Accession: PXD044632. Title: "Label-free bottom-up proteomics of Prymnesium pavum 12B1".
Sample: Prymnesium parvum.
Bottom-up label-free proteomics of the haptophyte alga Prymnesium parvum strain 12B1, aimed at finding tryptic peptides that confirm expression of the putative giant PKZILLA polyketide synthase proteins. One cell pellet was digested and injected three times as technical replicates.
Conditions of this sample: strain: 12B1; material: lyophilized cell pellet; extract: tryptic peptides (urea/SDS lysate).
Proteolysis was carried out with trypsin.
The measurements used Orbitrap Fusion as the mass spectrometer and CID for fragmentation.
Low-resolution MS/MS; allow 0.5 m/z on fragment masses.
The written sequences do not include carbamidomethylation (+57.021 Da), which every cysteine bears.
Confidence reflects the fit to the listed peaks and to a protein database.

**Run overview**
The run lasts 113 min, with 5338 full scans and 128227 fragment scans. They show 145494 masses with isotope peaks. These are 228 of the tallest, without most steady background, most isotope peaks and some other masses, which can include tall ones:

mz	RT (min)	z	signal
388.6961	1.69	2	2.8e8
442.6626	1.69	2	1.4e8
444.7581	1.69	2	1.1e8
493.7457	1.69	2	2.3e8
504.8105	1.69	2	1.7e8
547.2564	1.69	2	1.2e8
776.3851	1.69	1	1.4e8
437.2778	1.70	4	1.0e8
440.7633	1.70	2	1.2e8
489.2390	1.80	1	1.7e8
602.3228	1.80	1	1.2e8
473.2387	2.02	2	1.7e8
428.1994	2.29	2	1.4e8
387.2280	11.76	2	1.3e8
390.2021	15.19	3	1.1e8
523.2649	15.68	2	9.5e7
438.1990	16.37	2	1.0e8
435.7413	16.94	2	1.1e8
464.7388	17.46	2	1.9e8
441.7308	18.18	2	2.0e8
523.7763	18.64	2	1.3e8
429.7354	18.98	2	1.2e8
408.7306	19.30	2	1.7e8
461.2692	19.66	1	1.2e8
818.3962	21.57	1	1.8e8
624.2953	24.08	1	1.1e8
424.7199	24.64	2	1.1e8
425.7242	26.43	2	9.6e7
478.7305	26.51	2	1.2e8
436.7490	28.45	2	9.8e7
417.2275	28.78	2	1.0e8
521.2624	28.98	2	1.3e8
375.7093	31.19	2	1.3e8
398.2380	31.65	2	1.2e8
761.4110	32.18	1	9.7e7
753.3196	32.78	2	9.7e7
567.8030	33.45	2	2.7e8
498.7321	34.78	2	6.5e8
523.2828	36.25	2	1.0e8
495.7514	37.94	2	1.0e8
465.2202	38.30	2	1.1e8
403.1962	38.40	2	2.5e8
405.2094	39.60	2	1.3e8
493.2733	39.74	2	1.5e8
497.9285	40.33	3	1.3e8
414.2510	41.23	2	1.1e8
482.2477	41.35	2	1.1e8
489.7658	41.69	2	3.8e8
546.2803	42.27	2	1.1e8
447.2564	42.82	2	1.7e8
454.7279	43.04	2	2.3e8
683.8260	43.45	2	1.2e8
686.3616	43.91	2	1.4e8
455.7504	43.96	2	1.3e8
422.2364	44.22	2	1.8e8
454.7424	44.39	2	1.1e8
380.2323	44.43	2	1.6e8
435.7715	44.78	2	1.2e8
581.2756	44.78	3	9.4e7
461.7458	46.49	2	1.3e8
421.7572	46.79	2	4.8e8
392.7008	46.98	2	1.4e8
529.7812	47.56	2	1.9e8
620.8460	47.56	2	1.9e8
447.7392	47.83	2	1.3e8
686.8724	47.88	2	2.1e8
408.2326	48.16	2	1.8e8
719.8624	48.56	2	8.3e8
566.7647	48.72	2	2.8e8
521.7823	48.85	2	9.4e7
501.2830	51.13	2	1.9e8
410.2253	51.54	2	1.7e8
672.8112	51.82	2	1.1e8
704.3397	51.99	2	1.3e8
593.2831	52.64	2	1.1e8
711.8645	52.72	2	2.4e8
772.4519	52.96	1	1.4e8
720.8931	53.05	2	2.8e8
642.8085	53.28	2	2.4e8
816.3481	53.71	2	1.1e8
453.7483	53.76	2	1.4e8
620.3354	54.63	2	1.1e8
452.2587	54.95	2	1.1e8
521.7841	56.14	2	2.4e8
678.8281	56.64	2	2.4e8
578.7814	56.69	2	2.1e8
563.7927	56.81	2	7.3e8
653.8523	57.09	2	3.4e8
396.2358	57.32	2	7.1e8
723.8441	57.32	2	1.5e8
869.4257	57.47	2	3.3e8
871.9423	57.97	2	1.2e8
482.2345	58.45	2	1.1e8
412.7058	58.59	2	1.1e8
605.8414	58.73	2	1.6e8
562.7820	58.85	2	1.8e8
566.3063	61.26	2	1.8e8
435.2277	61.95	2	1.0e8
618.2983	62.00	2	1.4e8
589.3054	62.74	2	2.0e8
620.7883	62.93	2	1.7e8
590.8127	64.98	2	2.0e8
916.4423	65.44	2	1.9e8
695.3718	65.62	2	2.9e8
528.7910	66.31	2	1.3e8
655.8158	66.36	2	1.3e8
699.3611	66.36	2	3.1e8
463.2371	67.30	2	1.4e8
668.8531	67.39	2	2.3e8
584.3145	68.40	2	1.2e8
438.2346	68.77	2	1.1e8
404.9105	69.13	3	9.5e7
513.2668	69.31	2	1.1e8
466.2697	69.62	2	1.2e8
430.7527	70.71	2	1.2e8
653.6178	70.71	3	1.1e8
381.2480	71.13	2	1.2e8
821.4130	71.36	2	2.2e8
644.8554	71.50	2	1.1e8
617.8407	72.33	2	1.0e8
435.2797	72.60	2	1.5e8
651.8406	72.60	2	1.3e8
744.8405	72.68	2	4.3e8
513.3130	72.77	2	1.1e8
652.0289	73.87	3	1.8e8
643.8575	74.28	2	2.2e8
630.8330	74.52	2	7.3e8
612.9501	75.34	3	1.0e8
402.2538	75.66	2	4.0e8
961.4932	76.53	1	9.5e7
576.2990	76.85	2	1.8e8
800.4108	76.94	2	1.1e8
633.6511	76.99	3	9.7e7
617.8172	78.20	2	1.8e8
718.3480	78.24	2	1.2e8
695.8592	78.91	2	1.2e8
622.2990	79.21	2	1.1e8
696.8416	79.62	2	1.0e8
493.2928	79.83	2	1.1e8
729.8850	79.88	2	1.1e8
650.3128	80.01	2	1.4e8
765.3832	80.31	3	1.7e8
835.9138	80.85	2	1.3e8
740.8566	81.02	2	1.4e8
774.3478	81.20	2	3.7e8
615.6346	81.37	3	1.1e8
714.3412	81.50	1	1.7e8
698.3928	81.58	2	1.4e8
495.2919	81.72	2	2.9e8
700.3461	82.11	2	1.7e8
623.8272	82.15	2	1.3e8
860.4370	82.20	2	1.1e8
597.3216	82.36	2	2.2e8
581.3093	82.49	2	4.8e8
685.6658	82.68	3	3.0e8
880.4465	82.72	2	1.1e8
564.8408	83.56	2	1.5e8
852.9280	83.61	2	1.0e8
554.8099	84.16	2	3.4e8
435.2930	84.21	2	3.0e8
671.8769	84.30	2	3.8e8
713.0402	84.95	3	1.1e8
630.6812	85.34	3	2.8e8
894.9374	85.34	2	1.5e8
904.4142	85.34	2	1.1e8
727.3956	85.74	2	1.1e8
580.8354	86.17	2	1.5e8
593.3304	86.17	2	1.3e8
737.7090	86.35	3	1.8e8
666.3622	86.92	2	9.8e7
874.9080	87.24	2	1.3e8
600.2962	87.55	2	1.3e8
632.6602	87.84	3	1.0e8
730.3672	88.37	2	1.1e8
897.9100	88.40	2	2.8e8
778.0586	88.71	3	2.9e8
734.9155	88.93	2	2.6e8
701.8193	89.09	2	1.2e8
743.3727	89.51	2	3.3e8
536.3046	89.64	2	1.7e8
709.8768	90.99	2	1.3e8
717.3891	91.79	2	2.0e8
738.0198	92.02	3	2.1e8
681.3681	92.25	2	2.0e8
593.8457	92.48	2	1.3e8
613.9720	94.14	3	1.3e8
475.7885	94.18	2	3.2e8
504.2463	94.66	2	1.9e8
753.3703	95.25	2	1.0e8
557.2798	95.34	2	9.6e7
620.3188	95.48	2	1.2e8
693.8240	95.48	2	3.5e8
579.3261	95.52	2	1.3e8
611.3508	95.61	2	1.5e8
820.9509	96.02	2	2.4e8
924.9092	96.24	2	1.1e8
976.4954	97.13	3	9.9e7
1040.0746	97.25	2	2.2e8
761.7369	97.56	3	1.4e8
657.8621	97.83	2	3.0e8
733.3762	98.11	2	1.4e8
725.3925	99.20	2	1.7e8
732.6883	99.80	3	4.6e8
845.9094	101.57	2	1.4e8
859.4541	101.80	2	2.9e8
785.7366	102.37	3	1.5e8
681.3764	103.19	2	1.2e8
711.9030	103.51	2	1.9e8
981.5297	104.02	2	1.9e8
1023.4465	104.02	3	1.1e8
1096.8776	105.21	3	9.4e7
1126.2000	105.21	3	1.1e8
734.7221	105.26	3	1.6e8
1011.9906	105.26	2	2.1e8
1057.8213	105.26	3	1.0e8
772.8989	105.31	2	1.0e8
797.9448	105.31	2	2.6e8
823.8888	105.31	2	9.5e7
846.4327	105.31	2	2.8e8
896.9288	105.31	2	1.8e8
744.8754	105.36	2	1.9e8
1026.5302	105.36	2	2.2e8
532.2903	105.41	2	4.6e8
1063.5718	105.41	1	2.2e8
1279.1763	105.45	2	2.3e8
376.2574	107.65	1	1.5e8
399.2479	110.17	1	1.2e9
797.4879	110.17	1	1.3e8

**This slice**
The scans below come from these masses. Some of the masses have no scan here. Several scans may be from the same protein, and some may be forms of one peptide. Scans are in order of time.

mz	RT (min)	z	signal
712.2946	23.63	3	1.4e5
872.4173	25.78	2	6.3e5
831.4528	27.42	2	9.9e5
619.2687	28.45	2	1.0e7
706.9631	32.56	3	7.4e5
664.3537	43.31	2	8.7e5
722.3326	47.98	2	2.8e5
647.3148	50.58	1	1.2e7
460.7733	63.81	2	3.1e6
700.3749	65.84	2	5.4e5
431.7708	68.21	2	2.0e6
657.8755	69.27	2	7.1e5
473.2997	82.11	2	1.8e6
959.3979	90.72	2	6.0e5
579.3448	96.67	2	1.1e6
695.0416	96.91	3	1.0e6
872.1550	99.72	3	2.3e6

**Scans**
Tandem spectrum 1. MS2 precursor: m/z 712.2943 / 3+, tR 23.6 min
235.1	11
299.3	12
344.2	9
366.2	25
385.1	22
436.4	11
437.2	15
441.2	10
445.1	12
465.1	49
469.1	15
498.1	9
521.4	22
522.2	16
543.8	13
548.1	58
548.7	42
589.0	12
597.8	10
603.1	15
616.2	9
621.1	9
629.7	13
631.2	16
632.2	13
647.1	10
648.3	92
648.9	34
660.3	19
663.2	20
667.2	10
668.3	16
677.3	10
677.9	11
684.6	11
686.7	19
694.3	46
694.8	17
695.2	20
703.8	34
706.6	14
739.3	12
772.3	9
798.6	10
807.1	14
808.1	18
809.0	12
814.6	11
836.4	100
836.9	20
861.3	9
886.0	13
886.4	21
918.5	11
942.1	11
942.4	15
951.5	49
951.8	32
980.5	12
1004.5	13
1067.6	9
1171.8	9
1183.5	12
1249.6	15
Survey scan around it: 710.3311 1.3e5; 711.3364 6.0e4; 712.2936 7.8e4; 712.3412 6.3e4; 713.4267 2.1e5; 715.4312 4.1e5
Candidate: SM[+15.9949]MVGQNGQGNQGHDQSMGR, 65%; else SMM[+15.9949]VGQNGQGNQGHDQSMGR, 20%
Source protein: Protein krueppel (AB1Y20_022924, A0AB34JFL2)
Explained peaks, assuming the first:
686.7	y13^2
836.4	y16^2
235.1	b2
366.2	b3
465.1	b4
648.9	y12-H2O^2
706.6	precursor-H2O^3

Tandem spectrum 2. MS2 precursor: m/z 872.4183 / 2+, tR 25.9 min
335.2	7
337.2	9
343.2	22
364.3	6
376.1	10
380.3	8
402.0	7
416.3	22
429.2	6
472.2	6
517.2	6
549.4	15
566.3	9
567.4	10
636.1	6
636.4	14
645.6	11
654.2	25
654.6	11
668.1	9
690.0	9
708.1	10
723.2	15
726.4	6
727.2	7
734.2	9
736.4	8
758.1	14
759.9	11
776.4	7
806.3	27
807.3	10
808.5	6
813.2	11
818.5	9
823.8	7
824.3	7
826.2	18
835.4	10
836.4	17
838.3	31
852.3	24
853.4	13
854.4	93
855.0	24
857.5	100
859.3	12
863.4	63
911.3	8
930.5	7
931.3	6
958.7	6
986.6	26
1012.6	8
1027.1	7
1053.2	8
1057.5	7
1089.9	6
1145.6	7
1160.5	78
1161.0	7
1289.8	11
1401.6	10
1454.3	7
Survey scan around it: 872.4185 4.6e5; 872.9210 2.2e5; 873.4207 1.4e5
Candidate: QPQTESSEPTSTQPVK, 90%
Source protein: Protein krueppel (AB1Y20_022924, A0AB34JFL2)
Explained peaks:
343.2	y3
857.5	y8
429.2	y8^2
986.6	y9
1160.5	y11
1289.8	y12
645.6	y12^2
759.9	y14^2
758.1	b7
1401.6	b13
636.4	y12-H2O^2
337.2	b3-NH3
566.3	b5-H2O
654.2	b6-NH3
1057.5	a10
863.4	precursor-H2O^2

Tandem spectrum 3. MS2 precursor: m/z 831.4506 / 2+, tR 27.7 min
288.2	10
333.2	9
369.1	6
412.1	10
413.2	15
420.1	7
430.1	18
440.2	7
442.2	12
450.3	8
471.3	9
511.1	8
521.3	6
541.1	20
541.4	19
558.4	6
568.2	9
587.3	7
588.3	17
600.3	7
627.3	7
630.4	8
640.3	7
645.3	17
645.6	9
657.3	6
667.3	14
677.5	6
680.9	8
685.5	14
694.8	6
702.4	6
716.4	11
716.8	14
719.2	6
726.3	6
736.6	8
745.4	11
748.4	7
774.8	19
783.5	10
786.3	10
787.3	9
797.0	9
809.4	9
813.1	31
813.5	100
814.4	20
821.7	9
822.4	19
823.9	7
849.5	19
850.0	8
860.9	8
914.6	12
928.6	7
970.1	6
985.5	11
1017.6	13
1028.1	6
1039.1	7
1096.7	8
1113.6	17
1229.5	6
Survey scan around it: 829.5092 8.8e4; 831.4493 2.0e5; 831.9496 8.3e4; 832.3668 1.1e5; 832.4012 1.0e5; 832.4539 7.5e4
Candidate: LAAGHVQATPAPAQTTK, 99%
Source protein: PCI domain-containing protein (AB1Y20_010782, A0AB34IPH6)
Explained peaks:
645.3	y6
716.4	y7
813.5	y8
914.6	y9
985.5	y10
1113.6	y11
450.3	b5
677.5	b7
748.4	b8
849.5	b9
1017.6	b11
627.3	y6-H2O
928.6	b10-H2O
521.3	a6
1096.7	b12-H2O or y11-NH3
822.4	precursor-H2O^2
814.4	y8 13C

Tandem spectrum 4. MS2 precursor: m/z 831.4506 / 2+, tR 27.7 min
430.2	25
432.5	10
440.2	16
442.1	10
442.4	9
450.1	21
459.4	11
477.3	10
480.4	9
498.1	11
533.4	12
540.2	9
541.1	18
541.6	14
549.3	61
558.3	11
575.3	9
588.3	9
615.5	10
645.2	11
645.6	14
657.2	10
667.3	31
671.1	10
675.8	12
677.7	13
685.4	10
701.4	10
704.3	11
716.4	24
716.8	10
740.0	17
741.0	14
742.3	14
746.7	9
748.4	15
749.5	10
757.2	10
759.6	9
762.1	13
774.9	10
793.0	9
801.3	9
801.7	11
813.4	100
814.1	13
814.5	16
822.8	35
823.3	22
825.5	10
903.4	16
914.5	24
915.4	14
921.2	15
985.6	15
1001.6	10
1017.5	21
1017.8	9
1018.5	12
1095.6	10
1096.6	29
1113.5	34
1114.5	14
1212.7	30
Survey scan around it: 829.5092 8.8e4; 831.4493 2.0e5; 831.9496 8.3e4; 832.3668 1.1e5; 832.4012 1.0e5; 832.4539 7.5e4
Same precursor as scan 3 and at about the same time. The peaks in common include that scan's b5, b8, b11, y7, y8, y9, y10 and y11.
Candidate: LAAGHVQATPAPAQTTK, 99%
Source protein: PCI domain-containing protein (AB1Y20_010782, A0AB34IPH6)
Explained peaks:
477.3	y4
716.4	y7
813.4	y8
914.5	y9
985.6	y10
1113.5	y11
1212.7	y12
774.9	y16^2
450.1	b5
549.3	b6
748.4	b8
1017.5	b11
1095.6	y11-H2O
1096.6	b12-H2O or y11-NH3
822.8	precursor-H2O^2
915.4	y9 13C

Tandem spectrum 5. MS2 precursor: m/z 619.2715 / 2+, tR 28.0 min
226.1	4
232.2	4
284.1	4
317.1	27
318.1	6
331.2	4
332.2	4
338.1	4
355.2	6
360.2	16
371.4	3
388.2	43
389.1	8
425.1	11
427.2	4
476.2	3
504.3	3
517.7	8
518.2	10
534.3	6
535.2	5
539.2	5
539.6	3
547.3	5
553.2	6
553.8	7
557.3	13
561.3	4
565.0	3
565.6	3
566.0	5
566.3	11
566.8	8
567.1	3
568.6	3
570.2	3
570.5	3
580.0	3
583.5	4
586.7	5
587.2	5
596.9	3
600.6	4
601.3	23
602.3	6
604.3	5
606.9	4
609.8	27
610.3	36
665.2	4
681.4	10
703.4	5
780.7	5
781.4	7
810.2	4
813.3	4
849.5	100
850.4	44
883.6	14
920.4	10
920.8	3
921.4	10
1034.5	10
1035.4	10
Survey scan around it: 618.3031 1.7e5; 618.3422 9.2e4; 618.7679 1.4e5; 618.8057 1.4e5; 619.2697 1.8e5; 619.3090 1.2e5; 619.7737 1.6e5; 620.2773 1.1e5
Candidate: MANAPSMSEGNK selected as M+1, 80%
Source protein: Uncharacterized protein (AB1Y20_011051, A0AB34IKP1), if the peptide is right
Explained peaks:
534.3	y5
849.5	y8
425.1	y8^2
920.4	y9
1034.5	y10
517.7	y10^2
553.2	y11^2
317.1	b3
388.2	b4
703.4	b7
360.2	a4
609.8	precursor-H2O^2
389.1	b4 13C
850.4	y8 13C

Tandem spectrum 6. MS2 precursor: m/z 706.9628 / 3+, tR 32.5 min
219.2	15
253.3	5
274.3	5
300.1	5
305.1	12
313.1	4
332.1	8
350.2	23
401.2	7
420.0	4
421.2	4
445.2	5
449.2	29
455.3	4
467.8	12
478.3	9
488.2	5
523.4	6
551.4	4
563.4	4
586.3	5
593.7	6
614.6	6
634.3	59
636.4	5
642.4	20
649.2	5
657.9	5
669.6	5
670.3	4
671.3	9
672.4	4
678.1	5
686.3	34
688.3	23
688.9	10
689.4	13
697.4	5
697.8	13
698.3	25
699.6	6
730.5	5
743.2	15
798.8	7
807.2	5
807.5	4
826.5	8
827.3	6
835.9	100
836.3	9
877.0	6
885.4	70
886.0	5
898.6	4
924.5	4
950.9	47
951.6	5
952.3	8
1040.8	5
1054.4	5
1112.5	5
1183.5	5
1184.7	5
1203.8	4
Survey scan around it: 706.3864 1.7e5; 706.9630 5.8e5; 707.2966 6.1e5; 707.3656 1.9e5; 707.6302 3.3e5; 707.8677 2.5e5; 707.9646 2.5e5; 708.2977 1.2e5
Candidate: SMMVGQNGQGNQGHDQSMGR, 90%
Source protein: Protein krueppel (AB1Y20_022924, A0AB34JFL2)
Explained peaks:
593.7	y11^2
657.9	y12^2
686.3	y13^2
743.2	y14^2
807.5	y15^2
836.3	y16^2
885.4	y17^2
950.9	y18^2
219.2	b2
350.2	b3
449.2	b4
634.3	b6
332.1	b3-H2O
488.2	b5-H2O
826.5	b16-H2O^2
478.3	a5

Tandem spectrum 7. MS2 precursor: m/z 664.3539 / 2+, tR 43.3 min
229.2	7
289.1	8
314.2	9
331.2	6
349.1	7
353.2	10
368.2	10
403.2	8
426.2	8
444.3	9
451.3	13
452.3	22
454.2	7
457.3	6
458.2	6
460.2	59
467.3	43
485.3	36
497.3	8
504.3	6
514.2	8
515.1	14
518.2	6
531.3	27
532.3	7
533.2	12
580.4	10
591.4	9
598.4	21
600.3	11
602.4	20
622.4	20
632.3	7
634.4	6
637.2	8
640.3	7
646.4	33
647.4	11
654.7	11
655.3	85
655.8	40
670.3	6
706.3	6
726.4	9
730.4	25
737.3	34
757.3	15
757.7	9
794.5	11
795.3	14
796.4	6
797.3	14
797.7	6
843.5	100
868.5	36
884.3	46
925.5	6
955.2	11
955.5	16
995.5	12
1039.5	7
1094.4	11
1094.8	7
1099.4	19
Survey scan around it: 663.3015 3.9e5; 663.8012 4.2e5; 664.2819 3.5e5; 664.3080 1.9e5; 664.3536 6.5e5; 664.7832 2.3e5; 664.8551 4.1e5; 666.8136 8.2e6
Candidate: AVNTVIQAAGNNR, 99%
Source protein: Uncharacterized protein (AB1Y20_003256, A0AB34JCT0)
Explained peaks:
289.1	y2
403.2	y3
460.2	y4
531.3	y5
602.4	y6
730.4	y7
843.5	y8
485.3	b5
598.4	b6
726.4	b7
797.3	b8
868.5	b9
1039.5	b11
514.2	y5-NH3
368.2	b4-H2O
467.3	b5-H2O
580.4	b6-H2O
457.3	a5
655.3	precursor-H2O^2
532.3	y5 13C

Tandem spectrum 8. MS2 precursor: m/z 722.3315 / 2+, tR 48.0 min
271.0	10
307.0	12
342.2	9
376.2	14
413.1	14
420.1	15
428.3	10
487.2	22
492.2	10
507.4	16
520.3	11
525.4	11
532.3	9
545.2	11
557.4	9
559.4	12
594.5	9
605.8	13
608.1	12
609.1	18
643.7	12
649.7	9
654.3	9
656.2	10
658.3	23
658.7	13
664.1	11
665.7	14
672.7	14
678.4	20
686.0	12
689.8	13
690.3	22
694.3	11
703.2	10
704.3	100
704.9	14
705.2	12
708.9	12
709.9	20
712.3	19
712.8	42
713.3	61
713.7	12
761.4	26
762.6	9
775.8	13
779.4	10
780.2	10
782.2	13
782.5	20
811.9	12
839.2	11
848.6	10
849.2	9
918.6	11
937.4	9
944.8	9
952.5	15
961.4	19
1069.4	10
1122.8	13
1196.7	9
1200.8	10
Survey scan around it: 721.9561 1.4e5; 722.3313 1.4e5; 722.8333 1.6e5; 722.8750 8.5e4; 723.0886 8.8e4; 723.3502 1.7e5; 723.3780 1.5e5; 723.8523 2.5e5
Candidate: ISGSM[+15.9949]GLQM[+15.9949]SLCK, 90%
Source protein: PCI domain-containing protein (AB1Y20_010782, A0AB34IPH6)
Explained peaks:
307.0	y2
420.1	y3
507.4	y4
654.3	y5
782.5	y6
952.5	y8
492.2	b5
937.4	b9
713.3	precursor-H2O^2

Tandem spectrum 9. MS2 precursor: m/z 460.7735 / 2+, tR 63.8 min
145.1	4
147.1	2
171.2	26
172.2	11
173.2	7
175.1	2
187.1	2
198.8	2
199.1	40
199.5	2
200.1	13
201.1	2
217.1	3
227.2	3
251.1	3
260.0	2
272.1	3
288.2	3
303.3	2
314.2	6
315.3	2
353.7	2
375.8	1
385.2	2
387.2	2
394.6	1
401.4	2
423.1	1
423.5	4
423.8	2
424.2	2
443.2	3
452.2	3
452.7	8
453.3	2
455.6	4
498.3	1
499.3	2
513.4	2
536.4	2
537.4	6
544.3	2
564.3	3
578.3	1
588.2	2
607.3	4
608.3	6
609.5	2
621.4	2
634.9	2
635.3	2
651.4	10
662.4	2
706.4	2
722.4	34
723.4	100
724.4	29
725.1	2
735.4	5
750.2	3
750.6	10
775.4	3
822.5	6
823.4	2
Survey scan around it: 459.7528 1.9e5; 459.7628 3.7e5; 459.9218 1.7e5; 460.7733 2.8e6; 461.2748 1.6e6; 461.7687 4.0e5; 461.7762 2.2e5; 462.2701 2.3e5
Candidate: VVDALYLK, 99%
Source protein: PCI domain-containing protein (AB1Y20_010782, A0AB34IPH6)
Explained peaks:
536.4	y4
607.3	y5
722.4	y6
199.1	b2
314.2	b3
385.2	b4
171.2	a2

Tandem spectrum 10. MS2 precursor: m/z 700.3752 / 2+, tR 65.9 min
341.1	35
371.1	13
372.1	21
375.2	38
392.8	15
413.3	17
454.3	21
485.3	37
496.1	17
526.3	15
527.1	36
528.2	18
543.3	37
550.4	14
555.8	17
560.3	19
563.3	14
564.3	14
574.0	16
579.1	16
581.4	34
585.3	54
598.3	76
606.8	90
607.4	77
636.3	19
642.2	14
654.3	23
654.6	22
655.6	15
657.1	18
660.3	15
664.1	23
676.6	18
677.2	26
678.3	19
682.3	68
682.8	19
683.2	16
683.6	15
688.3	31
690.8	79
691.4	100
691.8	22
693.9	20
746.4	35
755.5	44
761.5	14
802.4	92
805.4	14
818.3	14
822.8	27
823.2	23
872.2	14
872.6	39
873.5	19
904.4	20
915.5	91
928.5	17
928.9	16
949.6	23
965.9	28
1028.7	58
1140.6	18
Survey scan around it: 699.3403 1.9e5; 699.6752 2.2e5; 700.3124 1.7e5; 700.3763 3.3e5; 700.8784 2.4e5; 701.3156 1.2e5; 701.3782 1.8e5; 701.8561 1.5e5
Candidate: GSNLLINNEGQLK, 99%
Source protein: Protein kinase domain-containing protein (AB1Y20_012456, A0AB34IIK1)
Explained peaks:
688.3	y6
802.4	y7
915.5	y8
1028.7	y9
372.1	b4
485.3	b5
598.3	b6
1140.6	b11
581.4	b6-NH3
691.4	precursor-H2O^2

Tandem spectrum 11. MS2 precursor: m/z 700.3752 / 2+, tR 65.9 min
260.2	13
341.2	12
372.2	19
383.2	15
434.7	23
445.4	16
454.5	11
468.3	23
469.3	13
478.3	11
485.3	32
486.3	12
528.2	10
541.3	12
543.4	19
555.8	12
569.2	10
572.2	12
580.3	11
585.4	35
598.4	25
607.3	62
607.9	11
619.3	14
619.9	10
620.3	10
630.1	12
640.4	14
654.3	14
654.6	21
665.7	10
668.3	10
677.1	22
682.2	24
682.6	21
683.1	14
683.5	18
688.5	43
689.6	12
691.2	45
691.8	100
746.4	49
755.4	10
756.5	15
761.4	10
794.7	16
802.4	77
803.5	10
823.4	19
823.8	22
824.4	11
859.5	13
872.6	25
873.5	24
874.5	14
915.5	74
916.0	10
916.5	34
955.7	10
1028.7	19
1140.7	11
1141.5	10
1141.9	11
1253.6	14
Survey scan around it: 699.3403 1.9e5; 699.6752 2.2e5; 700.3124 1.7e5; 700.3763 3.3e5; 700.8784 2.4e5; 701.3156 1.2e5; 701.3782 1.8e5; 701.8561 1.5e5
Same precursor as scan 10 and at about the same time. Recurring here: scan 10's b4, b5, b6, b11, y6, y7, y8 and y9.
Candidate: GSNLLINNEGQLK, 99%
Source protein: Protein kinase domain-containing protein (AB1Y20_012456, A0AB34IIK1)
Explained peaks:
260.2	y2
445.4	y4
688.5	y6
802.4	y7
915.5	y8
1028.7	y9
372.2	b4
485.3	b5
598.4	b6
1140.7	b11
1253.6	b12
468.3	b5-NH3
580.3	b6-H2O
691.8	precursor-H2O^2
486.3	b5 13C
689.6	y6 13C
803.5	y7 13C

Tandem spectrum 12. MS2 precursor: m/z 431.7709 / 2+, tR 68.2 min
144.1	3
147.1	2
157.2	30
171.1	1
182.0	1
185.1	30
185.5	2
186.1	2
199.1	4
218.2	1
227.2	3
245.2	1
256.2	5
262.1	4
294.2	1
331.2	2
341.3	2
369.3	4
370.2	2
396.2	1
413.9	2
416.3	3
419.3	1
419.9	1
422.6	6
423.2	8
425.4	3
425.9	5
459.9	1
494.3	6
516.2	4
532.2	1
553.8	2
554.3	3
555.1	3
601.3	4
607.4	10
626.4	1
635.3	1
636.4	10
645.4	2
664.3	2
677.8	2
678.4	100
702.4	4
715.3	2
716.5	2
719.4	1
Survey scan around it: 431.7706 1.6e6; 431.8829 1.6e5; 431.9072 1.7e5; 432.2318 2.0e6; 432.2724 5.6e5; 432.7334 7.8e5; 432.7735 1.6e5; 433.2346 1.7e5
Candidate: AIALYLAK, 99%
Source protein: Saccharopine dehydrogenase NADP binding domain-containing protein (AB1Y20_022617, A0AB34JK19)
Explained peaks:
494.3	y4
607.4	y5
678.4	y6
185.1	b2
256.2	b3
369.3	b4
645.4	b6
157.2	a2

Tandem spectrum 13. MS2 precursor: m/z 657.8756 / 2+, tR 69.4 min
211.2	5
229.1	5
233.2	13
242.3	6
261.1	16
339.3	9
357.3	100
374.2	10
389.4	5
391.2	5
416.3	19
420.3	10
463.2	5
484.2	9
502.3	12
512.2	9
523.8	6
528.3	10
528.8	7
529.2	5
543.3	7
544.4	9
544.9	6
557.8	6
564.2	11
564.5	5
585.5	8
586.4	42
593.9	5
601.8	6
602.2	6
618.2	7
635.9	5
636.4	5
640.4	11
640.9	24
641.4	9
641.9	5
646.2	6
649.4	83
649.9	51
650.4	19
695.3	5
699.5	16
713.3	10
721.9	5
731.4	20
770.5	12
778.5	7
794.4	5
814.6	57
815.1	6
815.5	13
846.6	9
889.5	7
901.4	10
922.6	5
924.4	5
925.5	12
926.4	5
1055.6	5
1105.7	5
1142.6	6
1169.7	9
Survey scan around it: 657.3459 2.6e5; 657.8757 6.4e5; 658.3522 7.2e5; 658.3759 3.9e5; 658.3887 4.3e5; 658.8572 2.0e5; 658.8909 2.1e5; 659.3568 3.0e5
Candidate: not identified

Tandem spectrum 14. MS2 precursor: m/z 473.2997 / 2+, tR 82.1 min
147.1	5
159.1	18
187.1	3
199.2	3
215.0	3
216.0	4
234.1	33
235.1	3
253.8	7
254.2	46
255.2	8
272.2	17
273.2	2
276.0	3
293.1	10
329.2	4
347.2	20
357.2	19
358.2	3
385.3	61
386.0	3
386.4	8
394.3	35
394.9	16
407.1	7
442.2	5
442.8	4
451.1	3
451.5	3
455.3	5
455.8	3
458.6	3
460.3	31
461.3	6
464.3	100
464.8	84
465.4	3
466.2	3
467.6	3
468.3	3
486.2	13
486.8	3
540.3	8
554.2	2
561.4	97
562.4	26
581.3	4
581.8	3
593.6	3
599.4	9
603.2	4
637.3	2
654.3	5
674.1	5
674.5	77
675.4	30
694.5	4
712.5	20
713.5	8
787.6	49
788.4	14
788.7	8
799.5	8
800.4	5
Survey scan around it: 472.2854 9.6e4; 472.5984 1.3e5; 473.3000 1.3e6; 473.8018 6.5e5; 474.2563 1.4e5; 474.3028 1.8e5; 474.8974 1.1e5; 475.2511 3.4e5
Candidate: GTLITILSK, 99%
Source protein: Saccharopine dehydrogenase NADP binding domain-containing protein (AB1Y20_022617, A0AB34JK19)
Explained peaks:
147.1	y1
234.1	y2
347.2	y3
460.3	y4
561.4	y5
674.5	y6
787.6	y7
394.3	y7^2
159.1	b2
272.2	b3
385.3	b4
486.2	b5
599.4	b6
712.5	b7
799.5	b8
254.2	b3-H2O
468.3	b5-H2O
581.3	b6-H2O
694.5	b7-H2O
357.2	a4
464.3	precursor-H2O^2
461.3	y4 13C
562.4	y5 13C
675.4	y6 13C
713.5	b7 13C
788.4	y7 13C
800.4	b8 13C

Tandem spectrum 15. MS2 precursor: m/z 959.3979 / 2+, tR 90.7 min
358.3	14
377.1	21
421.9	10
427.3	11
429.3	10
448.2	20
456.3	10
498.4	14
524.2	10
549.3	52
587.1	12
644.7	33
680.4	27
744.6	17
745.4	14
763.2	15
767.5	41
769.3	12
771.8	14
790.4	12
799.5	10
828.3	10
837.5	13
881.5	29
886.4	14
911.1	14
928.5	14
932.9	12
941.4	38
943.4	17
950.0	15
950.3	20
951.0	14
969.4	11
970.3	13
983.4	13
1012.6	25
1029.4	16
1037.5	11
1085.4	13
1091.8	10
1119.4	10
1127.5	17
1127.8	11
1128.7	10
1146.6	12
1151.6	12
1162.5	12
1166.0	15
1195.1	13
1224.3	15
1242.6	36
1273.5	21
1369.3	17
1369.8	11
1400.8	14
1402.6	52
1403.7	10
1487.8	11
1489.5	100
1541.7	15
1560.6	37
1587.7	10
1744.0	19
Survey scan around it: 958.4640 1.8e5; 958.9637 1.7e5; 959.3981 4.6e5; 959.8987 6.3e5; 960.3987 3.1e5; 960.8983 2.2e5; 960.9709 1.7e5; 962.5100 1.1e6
Candidate: MLLASCDDMNSMTAMAR, 99%
Source protein: Saccharopine dehydrogenase NADP binding domain-containing protein (AB1Y20_022617, A0AB34JK19)
Explained peaks:
377.1	y3
448.2	y4
549.3	y5
680.4	y6
767.5	y7
881.5	y8
1012.6	y9
1127.5	y10
1242.6	y11
1402.6	y12
1489.5	y13
1560.6	y14
837.5	y15^2
358.3	b3
429.3	b4
1037.5	b9
1151.6	b10
1541.7	b14
498.4	b5-H2O
950.3	precursor-H2O^2
1403.7	y12 13C

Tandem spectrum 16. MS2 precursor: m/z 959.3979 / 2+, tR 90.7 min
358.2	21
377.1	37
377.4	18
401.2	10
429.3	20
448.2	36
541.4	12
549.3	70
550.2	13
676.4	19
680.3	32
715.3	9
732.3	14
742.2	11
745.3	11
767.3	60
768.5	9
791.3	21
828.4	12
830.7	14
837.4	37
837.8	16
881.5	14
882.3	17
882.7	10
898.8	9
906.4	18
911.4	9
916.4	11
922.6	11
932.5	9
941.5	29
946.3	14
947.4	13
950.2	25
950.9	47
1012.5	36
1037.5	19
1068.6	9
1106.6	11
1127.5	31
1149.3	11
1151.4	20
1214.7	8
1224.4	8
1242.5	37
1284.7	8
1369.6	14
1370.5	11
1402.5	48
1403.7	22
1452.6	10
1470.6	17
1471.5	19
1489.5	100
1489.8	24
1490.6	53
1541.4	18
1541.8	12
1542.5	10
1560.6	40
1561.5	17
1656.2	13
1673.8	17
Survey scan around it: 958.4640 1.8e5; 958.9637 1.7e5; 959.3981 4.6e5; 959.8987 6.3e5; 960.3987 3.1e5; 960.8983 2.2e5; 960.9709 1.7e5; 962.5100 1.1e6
Same precursor as scan 15 and at about the same time. The peaks in common include scan 15's y8, y9, y10, y11, y12, y13, y14 and y15^2.
Candidate: MLLASCDDMNSMTAMAR, 99%
Source protein: Saccharopine dehydrogenase NADP binding domain-containing protein (AB1Y20_022617, A0AB34JK19)
Explained peaks:
377.1	y3
448.2	y4
549.3	y5
680.3	y6
767.3	y7
881.5	y8
1012.5	y9
1127.5	y10
1242.5	y11
1402.5	y12
1489.5	y13
745.3	y13^2
1560.6	y14
1673.8	y15
837.4	y15^2
358.2	b3
429.3	b4
676.4	b6
791.3	b7
906.4	b8
1037.5	b9
1151.4	b10
1369.6	b12
1470.6	b13
1541.8	b14
1471.5	y13-H2O
1452.6	b13-H2O
401.2	a4
950.2	precursor-H2O^2
550.2	y5 13C
1370.5	b12 13C
1403.7	y12 13C
1561.5	y14 13C

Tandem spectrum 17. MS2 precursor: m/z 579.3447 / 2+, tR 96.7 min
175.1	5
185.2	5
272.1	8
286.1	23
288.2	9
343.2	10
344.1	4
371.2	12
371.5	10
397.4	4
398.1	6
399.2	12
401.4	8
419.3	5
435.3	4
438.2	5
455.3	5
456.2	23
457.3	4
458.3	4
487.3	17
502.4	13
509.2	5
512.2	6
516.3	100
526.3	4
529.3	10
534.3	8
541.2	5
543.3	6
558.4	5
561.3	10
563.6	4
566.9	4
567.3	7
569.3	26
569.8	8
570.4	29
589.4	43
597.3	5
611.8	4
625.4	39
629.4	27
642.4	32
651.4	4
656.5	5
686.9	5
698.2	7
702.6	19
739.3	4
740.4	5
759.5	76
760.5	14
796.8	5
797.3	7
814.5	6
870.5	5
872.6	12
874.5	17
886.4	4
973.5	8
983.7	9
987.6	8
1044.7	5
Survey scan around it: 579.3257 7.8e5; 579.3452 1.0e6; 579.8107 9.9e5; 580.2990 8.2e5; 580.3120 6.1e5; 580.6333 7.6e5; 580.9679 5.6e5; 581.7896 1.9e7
Candidate: IGDLGLSTLIR, 99%
Source protein: Protein kinase domain-containing protein (AB1Y20_016639, A0AB34IDD4)
Explained peaks:
175.1	y1
288.2	y2
401.4	y3
502.4	y4
589.4	y5
702.6	y6
759.5	y7
872.6	y8
987.6	y9
1044.7	y10
286.1	b3
399.2	b4
456.2	b5
569.3	b6
656.5	b7
870.5	b9
983.7	b10
371.5	y7-H2O^2
438.2	b5-H2O
570.4	precursor-H2O^2
457.3	b5 13C
760.5	y7 13C

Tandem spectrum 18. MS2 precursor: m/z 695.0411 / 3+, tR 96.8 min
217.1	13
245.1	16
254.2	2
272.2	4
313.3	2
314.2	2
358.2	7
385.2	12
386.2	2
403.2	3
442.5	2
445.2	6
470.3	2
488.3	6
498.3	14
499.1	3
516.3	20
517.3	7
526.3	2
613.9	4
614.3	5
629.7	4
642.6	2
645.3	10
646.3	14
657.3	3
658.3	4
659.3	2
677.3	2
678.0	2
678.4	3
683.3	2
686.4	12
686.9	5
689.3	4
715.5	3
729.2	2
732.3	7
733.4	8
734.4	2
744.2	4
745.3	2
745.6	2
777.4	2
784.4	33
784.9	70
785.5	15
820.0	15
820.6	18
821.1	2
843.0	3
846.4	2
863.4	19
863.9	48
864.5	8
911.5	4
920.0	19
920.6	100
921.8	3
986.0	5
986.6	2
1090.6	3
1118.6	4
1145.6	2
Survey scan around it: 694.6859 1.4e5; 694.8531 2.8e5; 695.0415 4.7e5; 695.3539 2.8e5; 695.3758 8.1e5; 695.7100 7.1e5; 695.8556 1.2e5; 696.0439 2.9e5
Candidate: IMLSAPDDVNSLLSGKPGIR, 99%
Source protein: PCI domain-containing protein (AB1Y20_010782, A0AB34IPH6)
Explained peaks:
442.5	y4
678.4	y13^2
784.9	y15^2
820.0	y16^2
863.9	y17^2
920.0	y18^2
245.1	b2
358.2	b3
445.2	b4
516.3	b5
498.3	b5-H2O
217.1	a2
499.1	b5-H2O 13C
517.3	b5 13C

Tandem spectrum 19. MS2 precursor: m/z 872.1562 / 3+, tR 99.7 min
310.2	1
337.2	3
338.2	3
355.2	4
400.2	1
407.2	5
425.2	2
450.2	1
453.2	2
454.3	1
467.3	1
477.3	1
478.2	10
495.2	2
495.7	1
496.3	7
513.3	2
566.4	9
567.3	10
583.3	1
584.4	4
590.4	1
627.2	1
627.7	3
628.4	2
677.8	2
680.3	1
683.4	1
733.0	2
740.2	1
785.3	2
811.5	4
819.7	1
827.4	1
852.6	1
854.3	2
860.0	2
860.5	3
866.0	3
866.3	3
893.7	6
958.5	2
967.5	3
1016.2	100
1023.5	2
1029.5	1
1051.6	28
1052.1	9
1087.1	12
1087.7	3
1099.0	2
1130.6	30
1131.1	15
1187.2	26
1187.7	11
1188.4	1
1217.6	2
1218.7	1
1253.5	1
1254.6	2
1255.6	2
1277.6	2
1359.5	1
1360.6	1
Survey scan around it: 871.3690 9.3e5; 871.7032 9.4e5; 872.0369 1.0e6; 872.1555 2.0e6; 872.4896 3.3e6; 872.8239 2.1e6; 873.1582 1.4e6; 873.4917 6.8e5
Candidate: QLISAAPGAITLLVSRPDAAAPTGAPR, 90%
Source protein: PDZ domain-containing protein (AB1Y20_016104, A0AB34K2N4)
Explained peaks:
811.5	y9
967.5	y20^2
1016.2	y21^2
1051.6	y22^2
1087.1	y23^2
1130.6	y24^2
1187.2	y25^2
355.2	b3
584.4	b6
958.5	y20-H2O^2
337.2	b3-H2O
338.2	b3-NH3
495.2	b5-H2O
496.3	b5-NH3
566.4	b6-H2O
567.3	b6-NH3
893.7	b18-H2O^2
866.3	precursor-H2O^3

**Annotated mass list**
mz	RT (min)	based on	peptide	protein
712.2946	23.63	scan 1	SM[+15.9949]MVGQNGQGNQGHDQSMGR (site uncertain)	Protein krueppel (A0AB34JFL2)
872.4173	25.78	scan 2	QPQTESSEPTSTQPVK	Protein krueppel (A0AB34JFL2)
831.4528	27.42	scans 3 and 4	LAAGHVQATPAPAQTTK	PCI domain-containing protein (A0AB34IPH6)
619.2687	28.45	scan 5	MANAPSMSEGNK selected as M+1 (uncertain)	Uncharacterized protein (A0AB34IKP1), if the peptide is right
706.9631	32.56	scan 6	SMMVGQNGQGNQGHDQSMGR	Protein krueppel (A0AB34JFL2)
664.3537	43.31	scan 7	AVNTVIQAAGNNR	Uncharacterized protein (A0AB34JCT0)
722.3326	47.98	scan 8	ISGSM[+15.9949]GLQM[+15.9949]SLCK	PCI domain-containing protein (A0AB34IPH6)
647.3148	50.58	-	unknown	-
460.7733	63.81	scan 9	VVDALYLK	PCI domain-containing protein (A0AB34IPH6)
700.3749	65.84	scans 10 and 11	GSNLLINNEGQLK	Protein kinase domain-containing protein (A0AB34IIK1)
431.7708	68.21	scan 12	AIALYLAK	Saccharopine dehydrogenase NADP binding domain-containing protein (A0AB34JK19)
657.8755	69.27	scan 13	unknown	-
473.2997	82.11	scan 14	GTLITILSK	Saccharopine dehydrogenase NADP binding domain-containing protein (A0AB34JK19)
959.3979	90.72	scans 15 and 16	MLLASCDDMNSMTAMAR	Saccharopine dehydrogenase NADP binding domain-containing protein (A0AB34JK19)
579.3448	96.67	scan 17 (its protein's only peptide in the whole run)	IGDLGLSTLIR	Protein kinase domain-containing protein (A0AB34IDD4) (rests on one peptide)
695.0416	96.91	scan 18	IMLSAPDDVNSLLSGKPGIR	PCI domain-containing protein (A0AB34IPH6)
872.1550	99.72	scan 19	QLISAAPGAITLLVSRPDAAAPTGAPR	PDZ domain-containing protein (A0AB34K2N4)

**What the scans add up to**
- Scans 1, 2 and 6: 2 peptides of Protein krueppel (AB1Y20_022924, A0AB34JFL2). These scans cover residues 217-232 and 395-414 of its 545 residues.
- Scans 3, 4, 8, 9 and 18: 4 peptides of PCI domain-containing protein (AB1Y20_010782, A0AB34IPH6). These scans cover residues 96-108, 255-274, 406-413 and 417-433 of its 434 residues.
- Scans 12, 14, 15 and 16: 3 peptides of Saccharopine dehydrogenase NADP binding domain-containing protein (AB1Y20_022617, A0AB34JK19). These scans cover residues 23-30, 63-79 and 182-190 of its 404 residues.